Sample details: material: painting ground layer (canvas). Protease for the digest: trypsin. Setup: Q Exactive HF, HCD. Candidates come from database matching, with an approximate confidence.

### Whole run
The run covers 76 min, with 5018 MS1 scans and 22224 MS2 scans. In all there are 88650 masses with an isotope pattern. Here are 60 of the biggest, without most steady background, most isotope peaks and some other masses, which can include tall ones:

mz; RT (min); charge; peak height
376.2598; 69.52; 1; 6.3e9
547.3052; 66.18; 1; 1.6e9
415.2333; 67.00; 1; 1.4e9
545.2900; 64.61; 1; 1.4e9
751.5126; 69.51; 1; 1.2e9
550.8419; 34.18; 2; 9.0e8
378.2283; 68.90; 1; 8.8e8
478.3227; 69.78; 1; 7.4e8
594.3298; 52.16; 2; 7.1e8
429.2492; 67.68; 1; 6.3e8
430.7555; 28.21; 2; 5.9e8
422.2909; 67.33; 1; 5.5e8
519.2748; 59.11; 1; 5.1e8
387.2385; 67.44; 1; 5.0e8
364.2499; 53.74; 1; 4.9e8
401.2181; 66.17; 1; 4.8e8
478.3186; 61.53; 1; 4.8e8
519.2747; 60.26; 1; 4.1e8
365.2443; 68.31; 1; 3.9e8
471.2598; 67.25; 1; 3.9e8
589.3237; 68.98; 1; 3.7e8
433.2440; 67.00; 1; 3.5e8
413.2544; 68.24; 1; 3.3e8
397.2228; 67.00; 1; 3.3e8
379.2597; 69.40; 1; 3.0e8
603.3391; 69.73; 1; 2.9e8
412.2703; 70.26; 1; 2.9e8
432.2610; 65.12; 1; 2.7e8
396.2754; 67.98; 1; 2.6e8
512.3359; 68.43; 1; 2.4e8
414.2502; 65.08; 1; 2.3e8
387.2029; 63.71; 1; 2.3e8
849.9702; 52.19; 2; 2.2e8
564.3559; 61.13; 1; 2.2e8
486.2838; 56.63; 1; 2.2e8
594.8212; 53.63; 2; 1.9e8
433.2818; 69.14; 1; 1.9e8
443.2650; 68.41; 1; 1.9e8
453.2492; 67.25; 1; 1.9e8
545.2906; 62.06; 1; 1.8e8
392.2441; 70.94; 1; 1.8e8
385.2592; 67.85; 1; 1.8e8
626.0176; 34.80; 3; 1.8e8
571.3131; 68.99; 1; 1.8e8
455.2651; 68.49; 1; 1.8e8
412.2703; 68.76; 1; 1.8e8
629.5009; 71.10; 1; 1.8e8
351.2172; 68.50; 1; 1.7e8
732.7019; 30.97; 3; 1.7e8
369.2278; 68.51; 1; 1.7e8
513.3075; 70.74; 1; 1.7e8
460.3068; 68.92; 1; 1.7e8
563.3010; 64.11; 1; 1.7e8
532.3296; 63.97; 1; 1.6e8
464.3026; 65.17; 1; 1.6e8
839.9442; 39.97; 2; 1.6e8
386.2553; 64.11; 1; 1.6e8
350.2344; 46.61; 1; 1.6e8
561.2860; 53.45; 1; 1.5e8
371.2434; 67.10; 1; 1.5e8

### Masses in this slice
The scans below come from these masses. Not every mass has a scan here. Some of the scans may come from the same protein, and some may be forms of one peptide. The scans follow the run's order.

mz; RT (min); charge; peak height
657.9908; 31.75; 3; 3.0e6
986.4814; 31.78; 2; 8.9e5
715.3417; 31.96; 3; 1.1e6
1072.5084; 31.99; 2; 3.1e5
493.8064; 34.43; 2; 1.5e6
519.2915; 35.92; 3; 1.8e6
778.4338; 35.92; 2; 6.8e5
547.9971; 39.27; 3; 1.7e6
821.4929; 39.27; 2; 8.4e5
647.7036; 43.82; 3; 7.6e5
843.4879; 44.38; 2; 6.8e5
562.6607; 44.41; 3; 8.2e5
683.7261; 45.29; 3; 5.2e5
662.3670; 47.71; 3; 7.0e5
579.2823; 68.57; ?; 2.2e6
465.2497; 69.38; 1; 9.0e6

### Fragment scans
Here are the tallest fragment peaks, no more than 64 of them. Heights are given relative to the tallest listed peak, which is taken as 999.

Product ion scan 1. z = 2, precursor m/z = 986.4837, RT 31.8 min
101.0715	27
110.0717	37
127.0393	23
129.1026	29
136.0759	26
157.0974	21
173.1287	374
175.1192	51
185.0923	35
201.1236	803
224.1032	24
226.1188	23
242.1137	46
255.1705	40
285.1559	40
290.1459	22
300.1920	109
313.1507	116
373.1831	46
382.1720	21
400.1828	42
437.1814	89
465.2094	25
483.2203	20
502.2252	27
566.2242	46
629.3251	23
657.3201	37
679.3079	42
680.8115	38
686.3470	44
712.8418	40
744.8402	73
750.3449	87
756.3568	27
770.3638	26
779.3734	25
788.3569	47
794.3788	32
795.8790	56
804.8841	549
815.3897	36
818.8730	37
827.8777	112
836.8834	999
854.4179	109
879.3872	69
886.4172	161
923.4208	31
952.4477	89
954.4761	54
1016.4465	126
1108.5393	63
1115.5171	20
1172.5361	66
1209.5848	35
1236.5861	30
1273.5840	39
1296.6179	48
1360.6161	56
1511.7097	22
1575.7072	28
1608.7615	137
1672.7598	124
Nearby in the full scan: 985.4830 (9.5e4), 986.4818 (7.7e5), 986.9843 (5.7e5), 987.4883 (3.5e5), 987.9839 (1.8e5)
Peptide call: SIVPSGASTGVHEALEM(ox)RD
Probability correct: 99%
Next best: nothing close
Ions assigned:
mz,ion
836.8834,y16^2
201.1236,b2
804.8841,y16-CH4SO^2
173.1287,a2
886.4172,y17^2
1608.7615,y16-CH4SO
1016.4465,y8
1672.7598,y16
313.1507,int(PSGA)
827.8777,y16-H2O^2
854.4179,y17-CH4SO^2
300.1920,b3
952.4477,y8-CH4SO
437.1814,y3
750.3449,y6
744.8402,y14^2
879.3872,y7
1172.5361,y10
1108.5393,y10-CH4SO
1360.6161,y12
954.4761,precursor-CH4SO^2
1296.6179,y12-CH4SO
788.3569,y15^2
373.1831,y3-CH4SO
566.2242,y4
242.1137,int(PSG)
686.3470,y6-CH4SO
679.3079,y5
400.1828,int(PSGAS)
712.8418,y14-CH4SO^2
1273.5840,y11
680.8115,y12^2
110.0717,imm(H)
815.3897,y7-CH4SO
185.0923,int(PS)
1209.5848,y11-CH4SO
129.1026,int(GV-CO)
1575.7072,y15
756.3568,y15-CH4SO^2
502.2252,y4-CH4SO
224.1032,int(PSG-H2O)
1511.7097,y15-CH4SO
290.1459,y2
157.0974,int(GV)
1115.5171,y9

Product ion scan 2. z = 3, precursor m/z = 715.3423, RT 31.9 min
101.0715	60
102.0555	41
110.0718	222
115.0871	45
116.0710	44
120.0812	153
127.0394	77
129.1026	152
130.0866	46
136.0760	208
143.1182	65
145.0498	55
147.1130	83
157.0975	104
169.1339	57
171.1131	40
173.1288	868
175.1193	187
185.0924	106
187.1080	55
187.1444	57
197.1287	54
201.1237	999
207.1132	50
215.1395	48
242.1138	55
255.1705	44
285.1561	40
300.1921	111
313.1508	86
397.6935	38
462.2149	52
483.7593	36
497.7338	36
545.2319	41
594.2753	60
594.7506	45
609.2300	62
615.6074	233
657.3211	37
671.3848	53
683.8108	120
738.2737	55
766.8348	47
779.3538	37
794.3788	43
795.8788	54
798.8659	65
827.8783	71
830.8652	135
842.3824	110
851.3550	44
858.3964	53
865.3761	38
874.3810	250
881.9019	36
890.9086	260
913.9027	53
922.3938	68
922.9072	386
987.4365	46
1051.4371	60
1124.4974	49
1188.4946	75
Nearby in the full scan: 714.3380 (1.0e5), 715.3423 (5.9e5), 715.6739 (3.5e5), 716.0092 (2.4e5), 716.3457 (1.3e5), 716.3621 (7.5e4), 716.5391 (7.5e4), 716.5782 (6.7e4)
Compared with scan 1, the neutral mass is about 172.05 Da heavier. The peaks in common include that scan's b2 and b3. Moved by the same mass: that scan's y3 to 609.2300 (y5 here), y4 to 738.2737 (y6 here), y5 to 851.3550 (y7 here), y6 to 922.3938 (y8 here), y7 to 1051.4371 (y9 here).
Peptide call: SIVPSGASTGVHEALEM(ox)RDGD
Probability correct: 99%
Next best: nothing close
Ions assigned:
mz,ion
201.1237,b2
173.1288,a2
922.9072,y18^2
890.9086,y18-CH4SO^2
874.3810,y17^2
615.6074,y18^3
110.0718,imm(H)
129.1026,int(GV-CO)
830.8652,y16^2
300.1921,b3
842.3824,y17-CH4SO^2
185.0924,int(PS)
157.0975,int(GV)
313.1508,int(PSGA)
1188.4946,y10
922.3938,y8
798.8659,y16-CH4SO^2
609.2300,y5
1051.4371,y9
169.1339,int(VP-CO)
242.1138,int(PSG)
738.2737,y6
197.1287,int(VP)
858.3964,y8-CH4SO
913.9027,y18-H2O^2
1124.4974,y10-CH4SO
766.8348,y14^2
987.4365,y9-CH4SO
594.7506,y10^2
851.3550,y7
545.2319,y5-CH4SO
102.0555,imm(E)
865.3761,y17-H2O^2

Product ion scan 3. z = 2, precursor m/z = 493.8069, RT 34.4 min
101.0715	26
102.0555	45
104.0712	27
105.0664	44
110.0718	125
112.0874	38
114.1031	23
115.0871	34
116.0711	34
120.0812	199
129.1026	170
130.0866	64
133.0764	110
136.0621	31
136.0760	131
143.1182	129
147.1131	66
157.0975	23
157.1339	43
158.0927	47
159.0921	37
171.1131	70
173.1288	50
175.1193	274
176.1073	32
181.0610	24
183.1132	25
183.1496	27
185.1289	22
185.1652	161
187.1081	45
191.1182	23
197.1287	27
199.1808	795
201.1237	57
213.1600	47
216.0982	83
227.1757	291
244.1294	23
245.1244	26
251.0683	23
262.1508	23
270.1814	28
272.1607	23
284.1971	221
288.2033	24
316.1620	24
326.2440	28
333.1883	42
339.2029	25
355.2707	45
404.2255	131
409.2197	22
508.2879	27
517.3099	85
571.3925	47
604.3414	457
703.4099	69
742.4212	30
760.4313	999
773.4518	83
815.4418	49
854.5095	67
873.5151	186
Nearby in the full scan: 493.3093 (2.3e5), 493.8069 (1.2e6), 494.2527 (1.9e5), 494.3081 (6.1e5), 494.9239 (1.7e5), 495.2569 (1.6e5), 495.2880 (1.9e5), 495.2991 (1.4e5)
Peptide call: ILGVSLAASR
Probability correct: 99%
Next best: nothing close
Ions assigned:
mz,ion
760.4313,y8
199.1808,a2
604.3414,y6
227.1757,b2
175.1193,y1
284.1971,b3
873.5151,y9
129.1026,int(GV-CO)
404.2255,y4
143.1182,int(LG-CO)
517.3099,y5
171.1131,int(LG)
703.4099,y7
201.1237,int(SL)
173.1288,int(SL-CO)
158.0927,y1-NH3
187.1081,int(VS)
157.1339,int(LA-CO)
333.1883,y3
112.0874,imm(R-NH3)
742.4212,y8-H2O
270.1814,int(LGV)
245.1244,y2-NH3
183.1132,int(SL-H2O)
316.1620,y3-NH3
244.1294,int(GVS)
272.1607,int(SLA)
157.0975,int(GV)
262.1508,y2
185.1289,int(LA)

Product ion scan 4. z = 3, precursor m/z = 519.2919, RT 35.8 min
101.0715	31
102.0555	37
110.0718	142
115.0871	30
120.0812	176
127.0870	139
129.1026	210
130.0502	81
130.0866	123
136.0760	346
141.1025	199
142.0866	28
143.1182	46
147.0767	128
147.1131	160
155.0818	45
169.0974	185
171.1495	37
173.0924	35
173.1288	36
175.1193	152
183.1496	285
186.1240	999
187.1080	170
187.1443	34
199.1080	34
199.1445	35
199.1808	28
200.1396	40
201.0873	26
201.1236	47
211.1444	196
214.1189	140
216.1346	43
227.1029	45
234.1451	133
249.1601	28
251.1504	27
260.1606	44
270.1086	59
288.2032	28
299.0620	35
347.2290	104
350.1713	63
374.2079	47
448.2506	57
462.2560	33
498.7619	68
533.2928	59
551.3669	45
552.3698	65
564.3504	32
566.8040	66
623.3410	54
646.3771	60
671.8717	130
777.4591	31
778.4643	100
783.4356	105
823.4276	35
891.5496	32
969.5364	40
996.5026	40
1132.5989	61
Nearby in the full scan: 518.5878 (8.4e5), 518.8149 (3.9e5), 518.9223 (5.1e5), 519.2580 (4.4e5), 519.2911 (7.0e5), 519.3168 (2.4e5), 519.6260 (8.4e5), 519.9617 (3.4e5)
Peptide call: NVPLYK(cm)HLADLSK
Probability correct: 75%
Next best: nothing close
Ions assigned:
mz,ion
186.1240,a2
136.0760,imm(Y)
183.1496,int(PL-CO)
129.1026,y1-H2O
211.1444,int(PL)
147.1131,y1
110.0718,imm(H)
214.1189,b2
234.1451,y2
671.8717,y11^2
130.0866,y1-NH3
783.4356,y7
347.2290,y3
566.8040,y9^2
350.1713,int(YK(cm))
1132.5989,y9
646.3771,y6
533.2928,y5
448.2506,y11^3
623.3410,y10^2
374.2079,int(PLY)
201.1236,int(LS)
216.1346,y2-H2O
969.5364,y8
173.1288,int(LS-CO)
462.2560,y4
251.1504,int(HL)

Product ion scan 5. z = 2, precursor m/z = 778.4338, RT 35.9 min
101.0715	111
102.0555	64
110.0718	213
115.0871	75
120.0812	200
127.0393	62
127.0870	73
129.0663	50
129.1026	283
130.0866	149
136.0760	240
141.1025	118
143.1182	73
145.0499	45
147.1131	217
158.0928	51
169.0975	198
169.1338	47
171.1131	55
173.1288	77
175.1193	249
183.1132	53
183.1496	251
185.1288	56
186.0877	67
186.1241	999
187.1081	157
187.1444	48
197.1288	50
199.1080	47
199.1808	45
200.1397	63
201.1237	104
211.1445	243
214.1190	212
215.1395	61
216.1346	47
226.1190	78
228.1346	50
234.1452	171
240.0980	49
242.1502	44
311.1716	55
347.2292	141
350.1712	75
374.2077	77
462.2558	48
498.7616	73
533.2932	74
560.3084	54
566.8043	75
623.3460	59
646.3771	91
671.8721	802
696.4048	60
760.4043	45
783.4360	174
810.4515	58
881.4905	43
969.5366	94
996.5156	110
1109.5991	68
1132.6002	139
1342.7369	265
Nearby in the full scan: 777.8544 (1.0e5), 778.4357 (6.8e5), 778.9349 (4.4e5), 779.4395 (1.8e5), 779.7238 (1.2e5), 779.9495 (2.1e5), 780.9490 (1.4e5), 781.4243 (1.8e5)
Peptide call: NVPLYK(cm)HLADLSK
Probability correct: 75%
Next best: nothing close
Ions assigned:
mz,ion
186.1241,a2
671.8721,y11^2
129.1026,y1-H2O
1342.7369,y11
183.1496,int(PL-CO)
211.1445,int(PL)
136.0760,imm(Y)
147.1131,y1
110.0718,imm(H)
214.1190,b2
783.4360,y7
234.1452,y2
130.0866,y1-NH3
347.2292,y3
1132.6002,y9
201.1237,int(LS)
969.5366,y8
646.3771,y6
173.1288,int(LS-CO)
374.2077,int(PLY)
566.8043,y9^2
350.1712,int(YK(cm))
533.2932,y5
623.3460,y10^2
810.4515,int(PLYK(cm)HL)
185.1288,int(LA)
311.1716,b3
560.3084,int(PLYK(cm))
183.1132,int(LS-H2O)
197.1288,int(VP)
462.2558,y4
169.1338,int(VP-CO)
216.1346,y2-H2O

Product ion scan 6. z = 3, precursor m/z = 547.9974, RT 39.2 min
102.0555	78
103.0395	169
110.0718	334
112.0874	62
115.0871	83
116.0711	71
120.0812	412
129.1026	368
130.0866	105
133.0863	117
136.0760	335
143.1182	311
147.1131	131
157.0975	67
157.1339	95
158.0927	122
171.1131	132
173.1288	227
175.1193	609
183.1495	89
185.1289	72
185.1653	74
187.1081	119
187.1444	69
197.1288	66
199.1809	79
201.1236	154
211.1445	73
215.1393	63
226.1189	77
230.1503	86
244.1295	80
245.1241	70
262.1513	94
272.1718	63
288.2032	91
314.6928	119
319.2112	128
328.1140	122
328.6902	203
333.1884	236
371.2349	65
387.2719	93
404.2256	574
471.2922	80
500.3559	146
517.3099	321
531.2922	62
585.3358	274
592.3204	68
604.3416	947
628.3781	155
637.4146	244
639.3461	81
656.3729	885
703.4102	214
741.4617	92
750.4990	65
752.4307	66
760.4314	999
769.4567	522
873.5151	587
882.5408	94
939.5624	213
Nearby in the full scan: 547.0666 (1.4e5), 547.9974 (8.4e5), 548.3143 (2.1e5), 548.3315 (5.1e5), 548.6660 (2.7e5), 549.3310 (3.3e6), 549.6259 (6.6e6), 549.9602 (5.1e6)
Relative to scan 3, the neutral mass is about 655.37 Da heavier. Shared peaks include scan 3's y2, y3, y4, y5, y6, y7, y8 and y9. Moved by the same mass: that scan's b2 to 882.5408 (b9 here), b3 to 939.5624 (b10 here).
Peptide call: SK(me)LGANAILGVSLAASR
Probability correct: 85%
Next best: nothing close
Ions assigned:
mz,ion
760.4314,y8
604.3416,y6
656.3729,b7
175.1193,y1
873.5151,y9
404.2256,y4
769.4567,b8
129.1026,int(GV-CO)
517.3099,y5
143.1182,int(LG-CO)
585.3358,b6
333.1884,y3
173.1288,int(SL-CO)
703.4102,y7
939.5624,b10
328.6902,b7^2
628.3781,a7
201.1236,int(SL)
171.1131,int(LG)
158.0927,y1-NH3
187.1081,int(VS)
157.1339,int(AI-CO)
882.5408,b9
262.1513,y2
741.4617,a8
230.1503,b2
639.3461,b7-NH3
471.2922,b5
244.1295,int(GVS)
226.1189,int(GVS-H2O)
185.1289,int(AI)
245.1241,y2-NH3
157.0975,int(GV)
752.4307,b8-NH3
112.0874,imm(R-NH3)

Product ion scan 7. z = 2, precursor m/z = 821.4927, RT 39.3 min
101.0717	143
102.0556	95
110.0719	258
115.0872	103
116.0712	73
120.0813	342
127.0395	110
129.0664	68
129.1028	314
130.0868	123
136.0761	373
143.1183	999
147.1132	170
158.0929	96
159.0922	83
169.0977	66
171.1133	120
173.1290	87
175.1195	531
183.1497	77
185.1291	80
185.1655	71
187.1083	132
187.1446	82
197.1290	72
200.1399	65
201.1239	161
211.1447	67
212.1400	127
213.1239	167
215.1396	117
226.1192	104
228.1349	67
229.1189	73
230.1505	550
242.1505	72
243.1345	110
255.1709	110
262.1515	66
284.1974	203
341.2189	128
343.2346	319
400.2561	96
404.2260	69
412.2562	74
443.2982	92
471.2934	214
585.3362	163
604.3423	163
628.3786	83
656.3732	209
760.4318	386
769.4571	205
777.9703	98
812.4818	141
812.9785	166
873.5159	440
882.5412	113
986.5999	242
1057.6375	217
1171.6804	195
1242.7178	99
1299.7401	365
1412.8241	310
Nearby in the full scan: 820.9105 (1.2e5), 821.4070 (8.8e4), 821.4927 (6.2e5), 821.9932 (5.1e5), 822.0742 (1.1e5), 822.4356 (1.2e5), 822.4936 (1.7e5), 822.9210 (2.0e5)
Same neutral mass as scan 6, in a different charge state and at about the same time. The peaks in common include that scan's b8, b9, y1, y2, y4, y6, y8 and y9.
Peptide call: SK(me)LGANAILGVSLAASR
Probability correct: 90%
Next best: nothing close
Ions assigned:
mz,ion
143.1183,int(LG-CO)
230.1505,b2
175.1195,y1
873.5159,y9
760.4318,y8
1299.7401,y14
343.2346,b3
1412.8241,y15
986.5999,y10
1057.6375,y11
471.2934,b5
656.3732,b7
769.4571,b8
284.1974,int(ILG)
1171.6804,y12
213.1239,b2-NH3
812.9785,precursor-NH3^2
585.3362,b6
604.3423,y6
201.1239,int(SL)
101.0717,int(GA-CO)
812.4818,precursor-H2O^2
187.1083,int(VS)
212.1400,b2-H2O
171.1133,int(LG)
882.5412,b9
1242.7178,y13
777.9703,y16^2
400.2561,b4
158.0929,y1-NH3
443.2982,a5
173.1290,int(SL-CO)
628.3786,a7
185.1291,int(AI)
412.2562,int(NAIL)
242.1505,int(LGA)
404.2260,y4
129.0664,int(GA)
169.0977,int(VS-H2O)
262.1515,y2

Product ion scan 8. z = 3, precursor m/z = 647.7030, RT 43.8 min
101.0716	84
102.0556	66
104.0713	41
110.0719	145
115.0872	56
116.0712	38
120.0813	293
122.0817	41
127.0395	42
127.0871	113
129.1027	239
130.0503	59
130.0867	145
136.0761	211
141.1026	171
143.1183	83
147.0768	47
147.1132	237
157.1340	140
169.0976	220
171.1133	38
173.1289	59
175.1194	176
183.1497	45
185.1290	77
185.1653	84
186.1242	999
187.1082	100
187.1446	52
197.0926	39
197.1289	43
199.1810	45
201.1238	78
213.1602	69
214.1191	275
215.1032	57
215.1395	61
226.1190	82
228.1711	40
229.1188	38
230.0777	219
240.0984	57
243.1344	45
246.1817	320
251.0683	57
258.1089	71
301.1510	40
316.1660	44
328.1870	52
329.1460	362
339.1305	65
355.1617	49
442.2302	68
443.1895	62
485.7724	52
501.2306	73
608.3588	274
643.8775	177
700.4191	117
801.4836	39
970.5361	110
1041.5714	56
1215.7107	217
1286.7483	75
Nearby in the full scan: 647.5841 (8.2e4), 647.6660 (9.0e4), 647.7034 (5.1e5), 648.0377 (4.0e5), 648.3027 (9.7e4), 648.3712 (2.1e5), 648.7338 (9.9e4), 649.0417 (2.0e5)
Peptide call: NVNDVIAPAFVK(me)ANIDVK
Probability correct: 35%
Next best: nothing close
Ions assigned:
mz,ion
186.1242,a2
329.1460,int(VND)
246.1817,y2
120.0813,imm(F)
214.1191,b2
608.3588,y11^2
129.1027,y1-H2O
147.1132,y1
169.0976,int(AP)
230.0777,int(ND)
1215.7107,y11
643.8775,y12^2
141.1026,int(AP-CO)
130.0867,y1-NH3
157.1340,int(IA-CO)
700.4191,y13^2
187.1082,int(DV-CO)
185.1653,int(VI-CO)
201.1238,int(ID-CO)
185.1290,int(IA)
1286.7483,y12
213.1602,int(VI)
442.2302,int(NDVI)
443.1895,b4
215.1032,int(DV)
328.1870,int(DVI)
316.1660,int(PAF)
228.1711,y2-H2O
197.0926,b2-NH3
801.4836,y7
229.1188,int(ID)

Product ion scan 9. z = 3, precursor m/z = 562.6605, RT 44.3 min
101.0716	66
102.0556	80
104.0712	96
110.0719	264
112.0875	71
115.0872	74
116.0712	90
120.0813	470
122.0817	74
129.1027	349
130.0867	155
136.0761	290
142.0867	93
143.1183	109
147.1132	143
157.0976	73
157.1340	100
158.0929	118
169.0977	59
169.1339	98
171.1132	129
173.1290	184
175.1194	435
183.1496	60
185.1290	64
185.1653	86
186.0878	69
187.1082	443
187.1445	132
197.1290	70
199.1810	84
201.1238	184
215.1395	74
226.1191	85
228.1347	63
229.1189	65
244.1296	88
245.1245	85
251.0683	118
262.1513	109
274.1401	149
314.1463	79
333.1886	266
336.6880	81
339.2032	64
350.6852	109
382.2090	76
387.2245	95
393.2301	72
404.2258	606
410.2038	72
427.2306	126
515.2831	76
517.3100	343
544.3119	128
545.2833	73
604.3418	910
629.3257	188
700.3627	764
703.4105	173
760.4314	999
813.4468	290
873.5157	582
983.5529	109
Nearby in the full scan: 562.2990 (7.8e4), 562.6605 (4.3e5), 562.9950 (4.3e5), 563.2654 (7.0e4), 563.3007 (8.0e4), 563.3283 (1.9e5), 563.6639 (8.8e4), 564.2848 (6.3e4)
Against scan 7, this peptide measures about 43.99 Da heavier. Shared peaks include that scan's y1, y2, y4, y6, y8 and y9. Moved by the same mass: that scan's b2 to 274.1401, b3 to 387.2245, b5 to 515.2831, b6 to 629.3257, b7 to 700.3627.
Peptide call: SK(cm)LGANAILGVSLAASR
Probability correct: 75%
Next best: nothing close
Ions assigned:
mz,ion
760.4314,y8
604.3418,y6
700.3627,b7
404.2258,y4
873.5157,y9
187.1082,int(VS)
175.1194,y1
129.1027,int(GV-CO)
517.3100,y5
813.4468,b8
333.1886,y3
629.3257,b6
173.1290,int(SL-CO)
201.1238,int(SL)
703.4105,y7
274.1401,b2
171.1132,int(LG)
158.0929,y1-NH3
262.1513,y2
350.6852,b7^2
143.1183,int(LG-CO)
983.5529,b10
157.1340,int(AI-CO)
387.2245,b3
244.1296,int(GVS)
245.1245,y2-NH3
226.1191,int(GVS-H2O)
314.1463,int(GANA)
515.2831,b5
157.0976,int(GV)
112.0875,imm(R-NH3)
186.0878,int(AN)
185.1290,int(AI)
169.0977,int(VS-H2O)

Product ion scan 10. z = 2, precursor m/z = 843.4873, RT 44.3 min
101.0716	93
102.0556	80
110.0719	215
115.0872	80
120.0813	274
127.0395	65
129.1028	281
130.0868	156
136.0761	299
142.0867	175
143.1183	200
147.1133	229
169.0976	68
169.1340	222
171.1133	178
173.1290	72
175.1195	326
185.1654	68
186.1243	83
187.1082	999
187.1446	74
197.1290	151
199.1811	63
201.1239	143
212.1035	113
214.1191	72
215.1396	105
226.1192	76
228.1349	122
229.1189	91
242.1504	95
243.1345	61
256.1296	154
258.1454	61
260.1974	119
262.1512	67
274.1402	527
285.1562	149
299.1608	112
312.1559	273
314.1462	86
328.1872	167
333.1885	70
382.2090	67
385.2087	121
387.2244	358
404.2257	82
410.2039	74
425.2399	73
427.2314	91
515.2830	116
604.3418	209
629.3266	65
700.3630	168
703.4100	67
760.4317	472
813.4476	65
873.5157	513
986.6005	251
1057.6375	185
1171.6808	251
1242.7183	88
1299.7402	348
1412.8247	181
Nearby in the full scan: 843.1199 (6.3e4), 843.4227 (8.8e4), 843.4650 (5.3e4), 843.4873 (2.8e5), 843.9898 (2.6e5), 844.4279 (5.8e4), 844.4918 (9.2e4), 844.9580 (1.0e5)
Compared with scan 7, this peptide measures about 43.99 Da heavier. Recurring here: scan 7's y8, y9, y10, y11, y12, y13, y14 and y15. Moved by the same mass: that scan's b2 to 274.1402, b3 to 387.2244, b5 to 515.2830, b6 to 629.3266, b7 to 700.3630.
Peptide call: SK(cm)LGANAILGVSLAASR
Probability correct: 70%
Next best: nothing close
Ions assigned:
mz,ion
187.1082,int(VS)
274.1402,b2
873.5157,y9
760.4317,y8
387.2244,b3
1299.7402,y14
175.1195,y1
986.6005,y10
1171.6808,y12
604.3418,y6
143.1183,int(LG-CO)
1057.6375,y11
1412.8247,y15
171.1133,int(LG)
700.3630,b7
256.1296,b2-H2O
201.1239,int(SL)
515.2830,b5
242.1504,int(LGA)
1242.7183,y13
314.1462,int(GANA)
404.2257,y4
173.1290,int(SL-CO)
333.1885,y3
169.0976,int(VS-H2O)
703.4100,y7
262.1512,y2
629.3266,b6
813.4476,b8

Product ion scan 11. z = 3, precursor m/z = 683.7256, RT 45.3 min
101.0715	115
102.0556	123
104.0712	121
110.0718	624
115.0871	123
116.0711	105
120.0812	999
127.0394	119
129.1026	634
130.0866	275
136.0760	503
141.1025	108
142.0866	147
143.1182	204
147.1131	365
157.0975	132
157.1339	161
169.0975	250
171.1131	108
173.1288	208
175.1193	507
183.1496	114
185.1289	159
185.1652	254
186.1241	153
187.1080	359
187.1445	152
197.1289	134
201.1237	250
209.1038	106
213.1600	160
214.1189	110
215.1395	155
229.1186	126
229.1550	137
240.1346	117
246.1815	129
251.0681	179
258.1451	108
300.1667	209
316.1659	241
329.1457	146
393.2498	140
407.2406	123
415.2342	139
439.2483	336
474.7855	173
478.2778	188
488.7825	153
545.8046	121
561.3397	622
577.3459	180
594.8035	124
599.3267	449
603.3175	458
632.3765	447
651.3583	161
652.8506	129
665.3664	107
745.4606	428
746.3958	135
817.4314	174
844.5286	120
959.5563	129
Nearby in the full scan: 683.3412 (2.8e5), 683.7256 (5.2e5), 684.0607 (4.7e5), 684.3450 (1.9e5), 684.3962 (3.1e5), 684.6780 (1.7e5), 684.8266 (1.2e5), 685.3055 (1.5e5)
Peptide call: GVLHAVK(cm)NVNDVIAPAFVK
Probability correct: 75%
Next best: nothing close
Ions assigned:
mz,ion
120.0812,imm(F)
129.1026,a2
110.0718,imm(H)
561.3397,y5
603.3175,b11^2
632.3765,y6
745.4606,y7
147.1131,y1
439.2483,b8^2
130.0866,y1-NH3
185.1652,int(VL-CO)
169.0975,int(AP)
316.1659,int(PAF)
143.1182,int(AV-CO)
478.2778,b5
577.3459,b6
157.1339,int(IA-CO)
213.1600,int(VL)
185.1289,int(IA)
488.7825,b9^2
186.1241,int(NV-CO)
329.1457,int(VND)
393.2498,y3
415.2342,int(PAFV)
229.1550,y2-NH3
197.1289,y3^2
157.0975,b2
246.1815,y2
652.8506,b12^2
959.5563,y9
594.8035,b11-NH3^2
407.2406,b4
545.8046,b10^2
844.5286,y8
240.1346,int(APA)
214.1189,int(NV)
141.1025,int(AP-CO)
171.1131,int(AV)
209.1038,int(HA)

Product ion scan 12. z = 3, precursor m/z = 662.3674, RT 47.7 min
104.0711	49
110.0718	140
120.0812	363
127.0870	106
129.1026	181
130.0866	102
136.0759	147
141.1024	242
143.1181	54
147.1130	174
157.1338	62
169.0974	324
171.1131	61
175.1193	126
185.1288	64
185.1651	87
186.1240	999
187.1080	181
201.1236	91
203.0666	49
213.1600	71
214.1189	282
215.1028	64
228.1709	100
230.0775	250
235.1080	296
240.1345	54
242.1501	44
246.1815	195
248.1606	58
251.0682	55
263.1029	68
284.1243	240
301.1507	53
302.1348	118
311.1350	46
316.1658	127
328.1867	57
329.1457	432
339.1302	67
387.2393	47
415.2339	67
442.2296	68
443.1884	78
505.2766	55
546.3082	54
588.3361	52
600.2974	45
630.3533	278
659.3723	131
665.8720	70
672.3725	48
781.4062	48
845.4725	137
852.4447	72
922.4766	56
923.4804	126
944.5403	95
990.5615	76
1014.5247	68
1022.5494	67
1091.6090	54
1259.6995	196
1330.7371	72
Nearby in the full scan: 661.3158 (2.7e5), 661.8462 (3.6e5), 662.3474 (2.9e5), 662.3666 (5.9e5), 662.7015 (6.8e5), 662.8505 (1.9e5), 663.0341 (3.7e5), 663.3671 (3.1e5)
Peptide call: NVNDVIAPAFVK(cm)ANIDVK
Probability correct: 75%
Next best: nothing close
Ions assigned:
mz,ion
186.1240,a2
329.1457,int(VND)
120.0812,imm(F)
169.0974,int(AP)
214.1189,b2
630.3533,y11^2
230.0775,int(ND)
141.1024,int(AP-CO)
1259.6995,y11
246.1815,y2
129.1026,y1-H2O
187.1080,int(DV-CO)
147.1130,y1
845.4725,y7
659.3723,y6
316.1658,int(PAF)
130.0866,y1-NH3
228.1709,y2-H2O
944.5403,y8
185.1651,int(VI-CO)
443.1884,b4
1330.7371,y12
213.1600,int(VI)
665.8720,y12^2
442.2296,int(NDVI)
415.2339,int(PAFV)
215.1028,int(DV)
185.1288,int(IA)
157.1338,int(IA-CO)
328.1867,int(DVI)
1091.6090,y9
240.1345,int(APA)
546.3082,y9^2
588.3361,y5
672.3725,int(PAFVK(cm)A)
311.1350,b3-NH3

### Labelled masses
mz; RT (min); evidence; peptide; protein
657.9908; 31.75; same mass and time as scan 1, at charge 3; SIVPSGASTGVHEALEM(ox)RD; ENO1 (or a close relative)
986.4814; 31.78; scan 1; SIVPSGASTGVHEALEM(ox)RD; ENO1 (or a close relative)
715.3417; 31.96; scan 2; SIVPSGASTGVHEALEM(ox)RDGD; ENO1
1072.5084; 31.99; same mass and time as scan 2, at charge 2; SIVPSGASTGVHEALEM(ox)RDGD; ENO1
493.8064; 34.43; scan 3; ILGVSLAASR; ENO1
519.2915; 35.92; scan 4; NVPLYK(cm)HLADLSK (uncertain); ENO1, if the peptide is right
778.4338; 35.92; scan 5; NVPLYK(cm)HLADLSK (uncertain); ENO1, if the peptide is right
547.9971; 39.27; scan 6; SK(me)LGANAILGVSLAASR; ENO1
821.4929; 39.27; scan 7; SK(me)LGANAILGVSLAASR; ENO1
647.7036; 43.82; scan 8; NVNDVIAPAFVK(me)ANIDVK (only a guess); ENO1, if the peptide is right
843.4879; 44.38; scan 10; SK(cm)LGANAILGVSLAASR (uncertain); ENO1, if the peptide is right
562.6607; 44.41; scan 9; SK(cm)LGANAILGVSLAASR (uncertain); ENO1, if the peptide is right
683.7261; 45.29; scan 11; GVLHAVK(cm)NVNDVIAPAFVK (uncertain); ENO1, if the peptide is right
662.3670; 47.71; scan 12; NVNDVIAPAFVK(cm)ANIDVK (uncertain); ENO1, if the peptide is right
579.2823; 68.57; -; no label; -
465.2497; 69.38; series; likely a PEG-type polymer or detergent, in a series with steps of C2H4O; -

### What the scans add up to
- Scans 1, 2, 3, 6 and 7: 4 peptides of Enolase 1 (ENO1, P00924, Saccharomyces cerevisiae). These scans cover residues 33-53 and 104-120 of its 437 residues. 1 of the peptides could also come from a close relative. Scans 4, 5, 8, 9, 10, 11 and 12 may belong here too.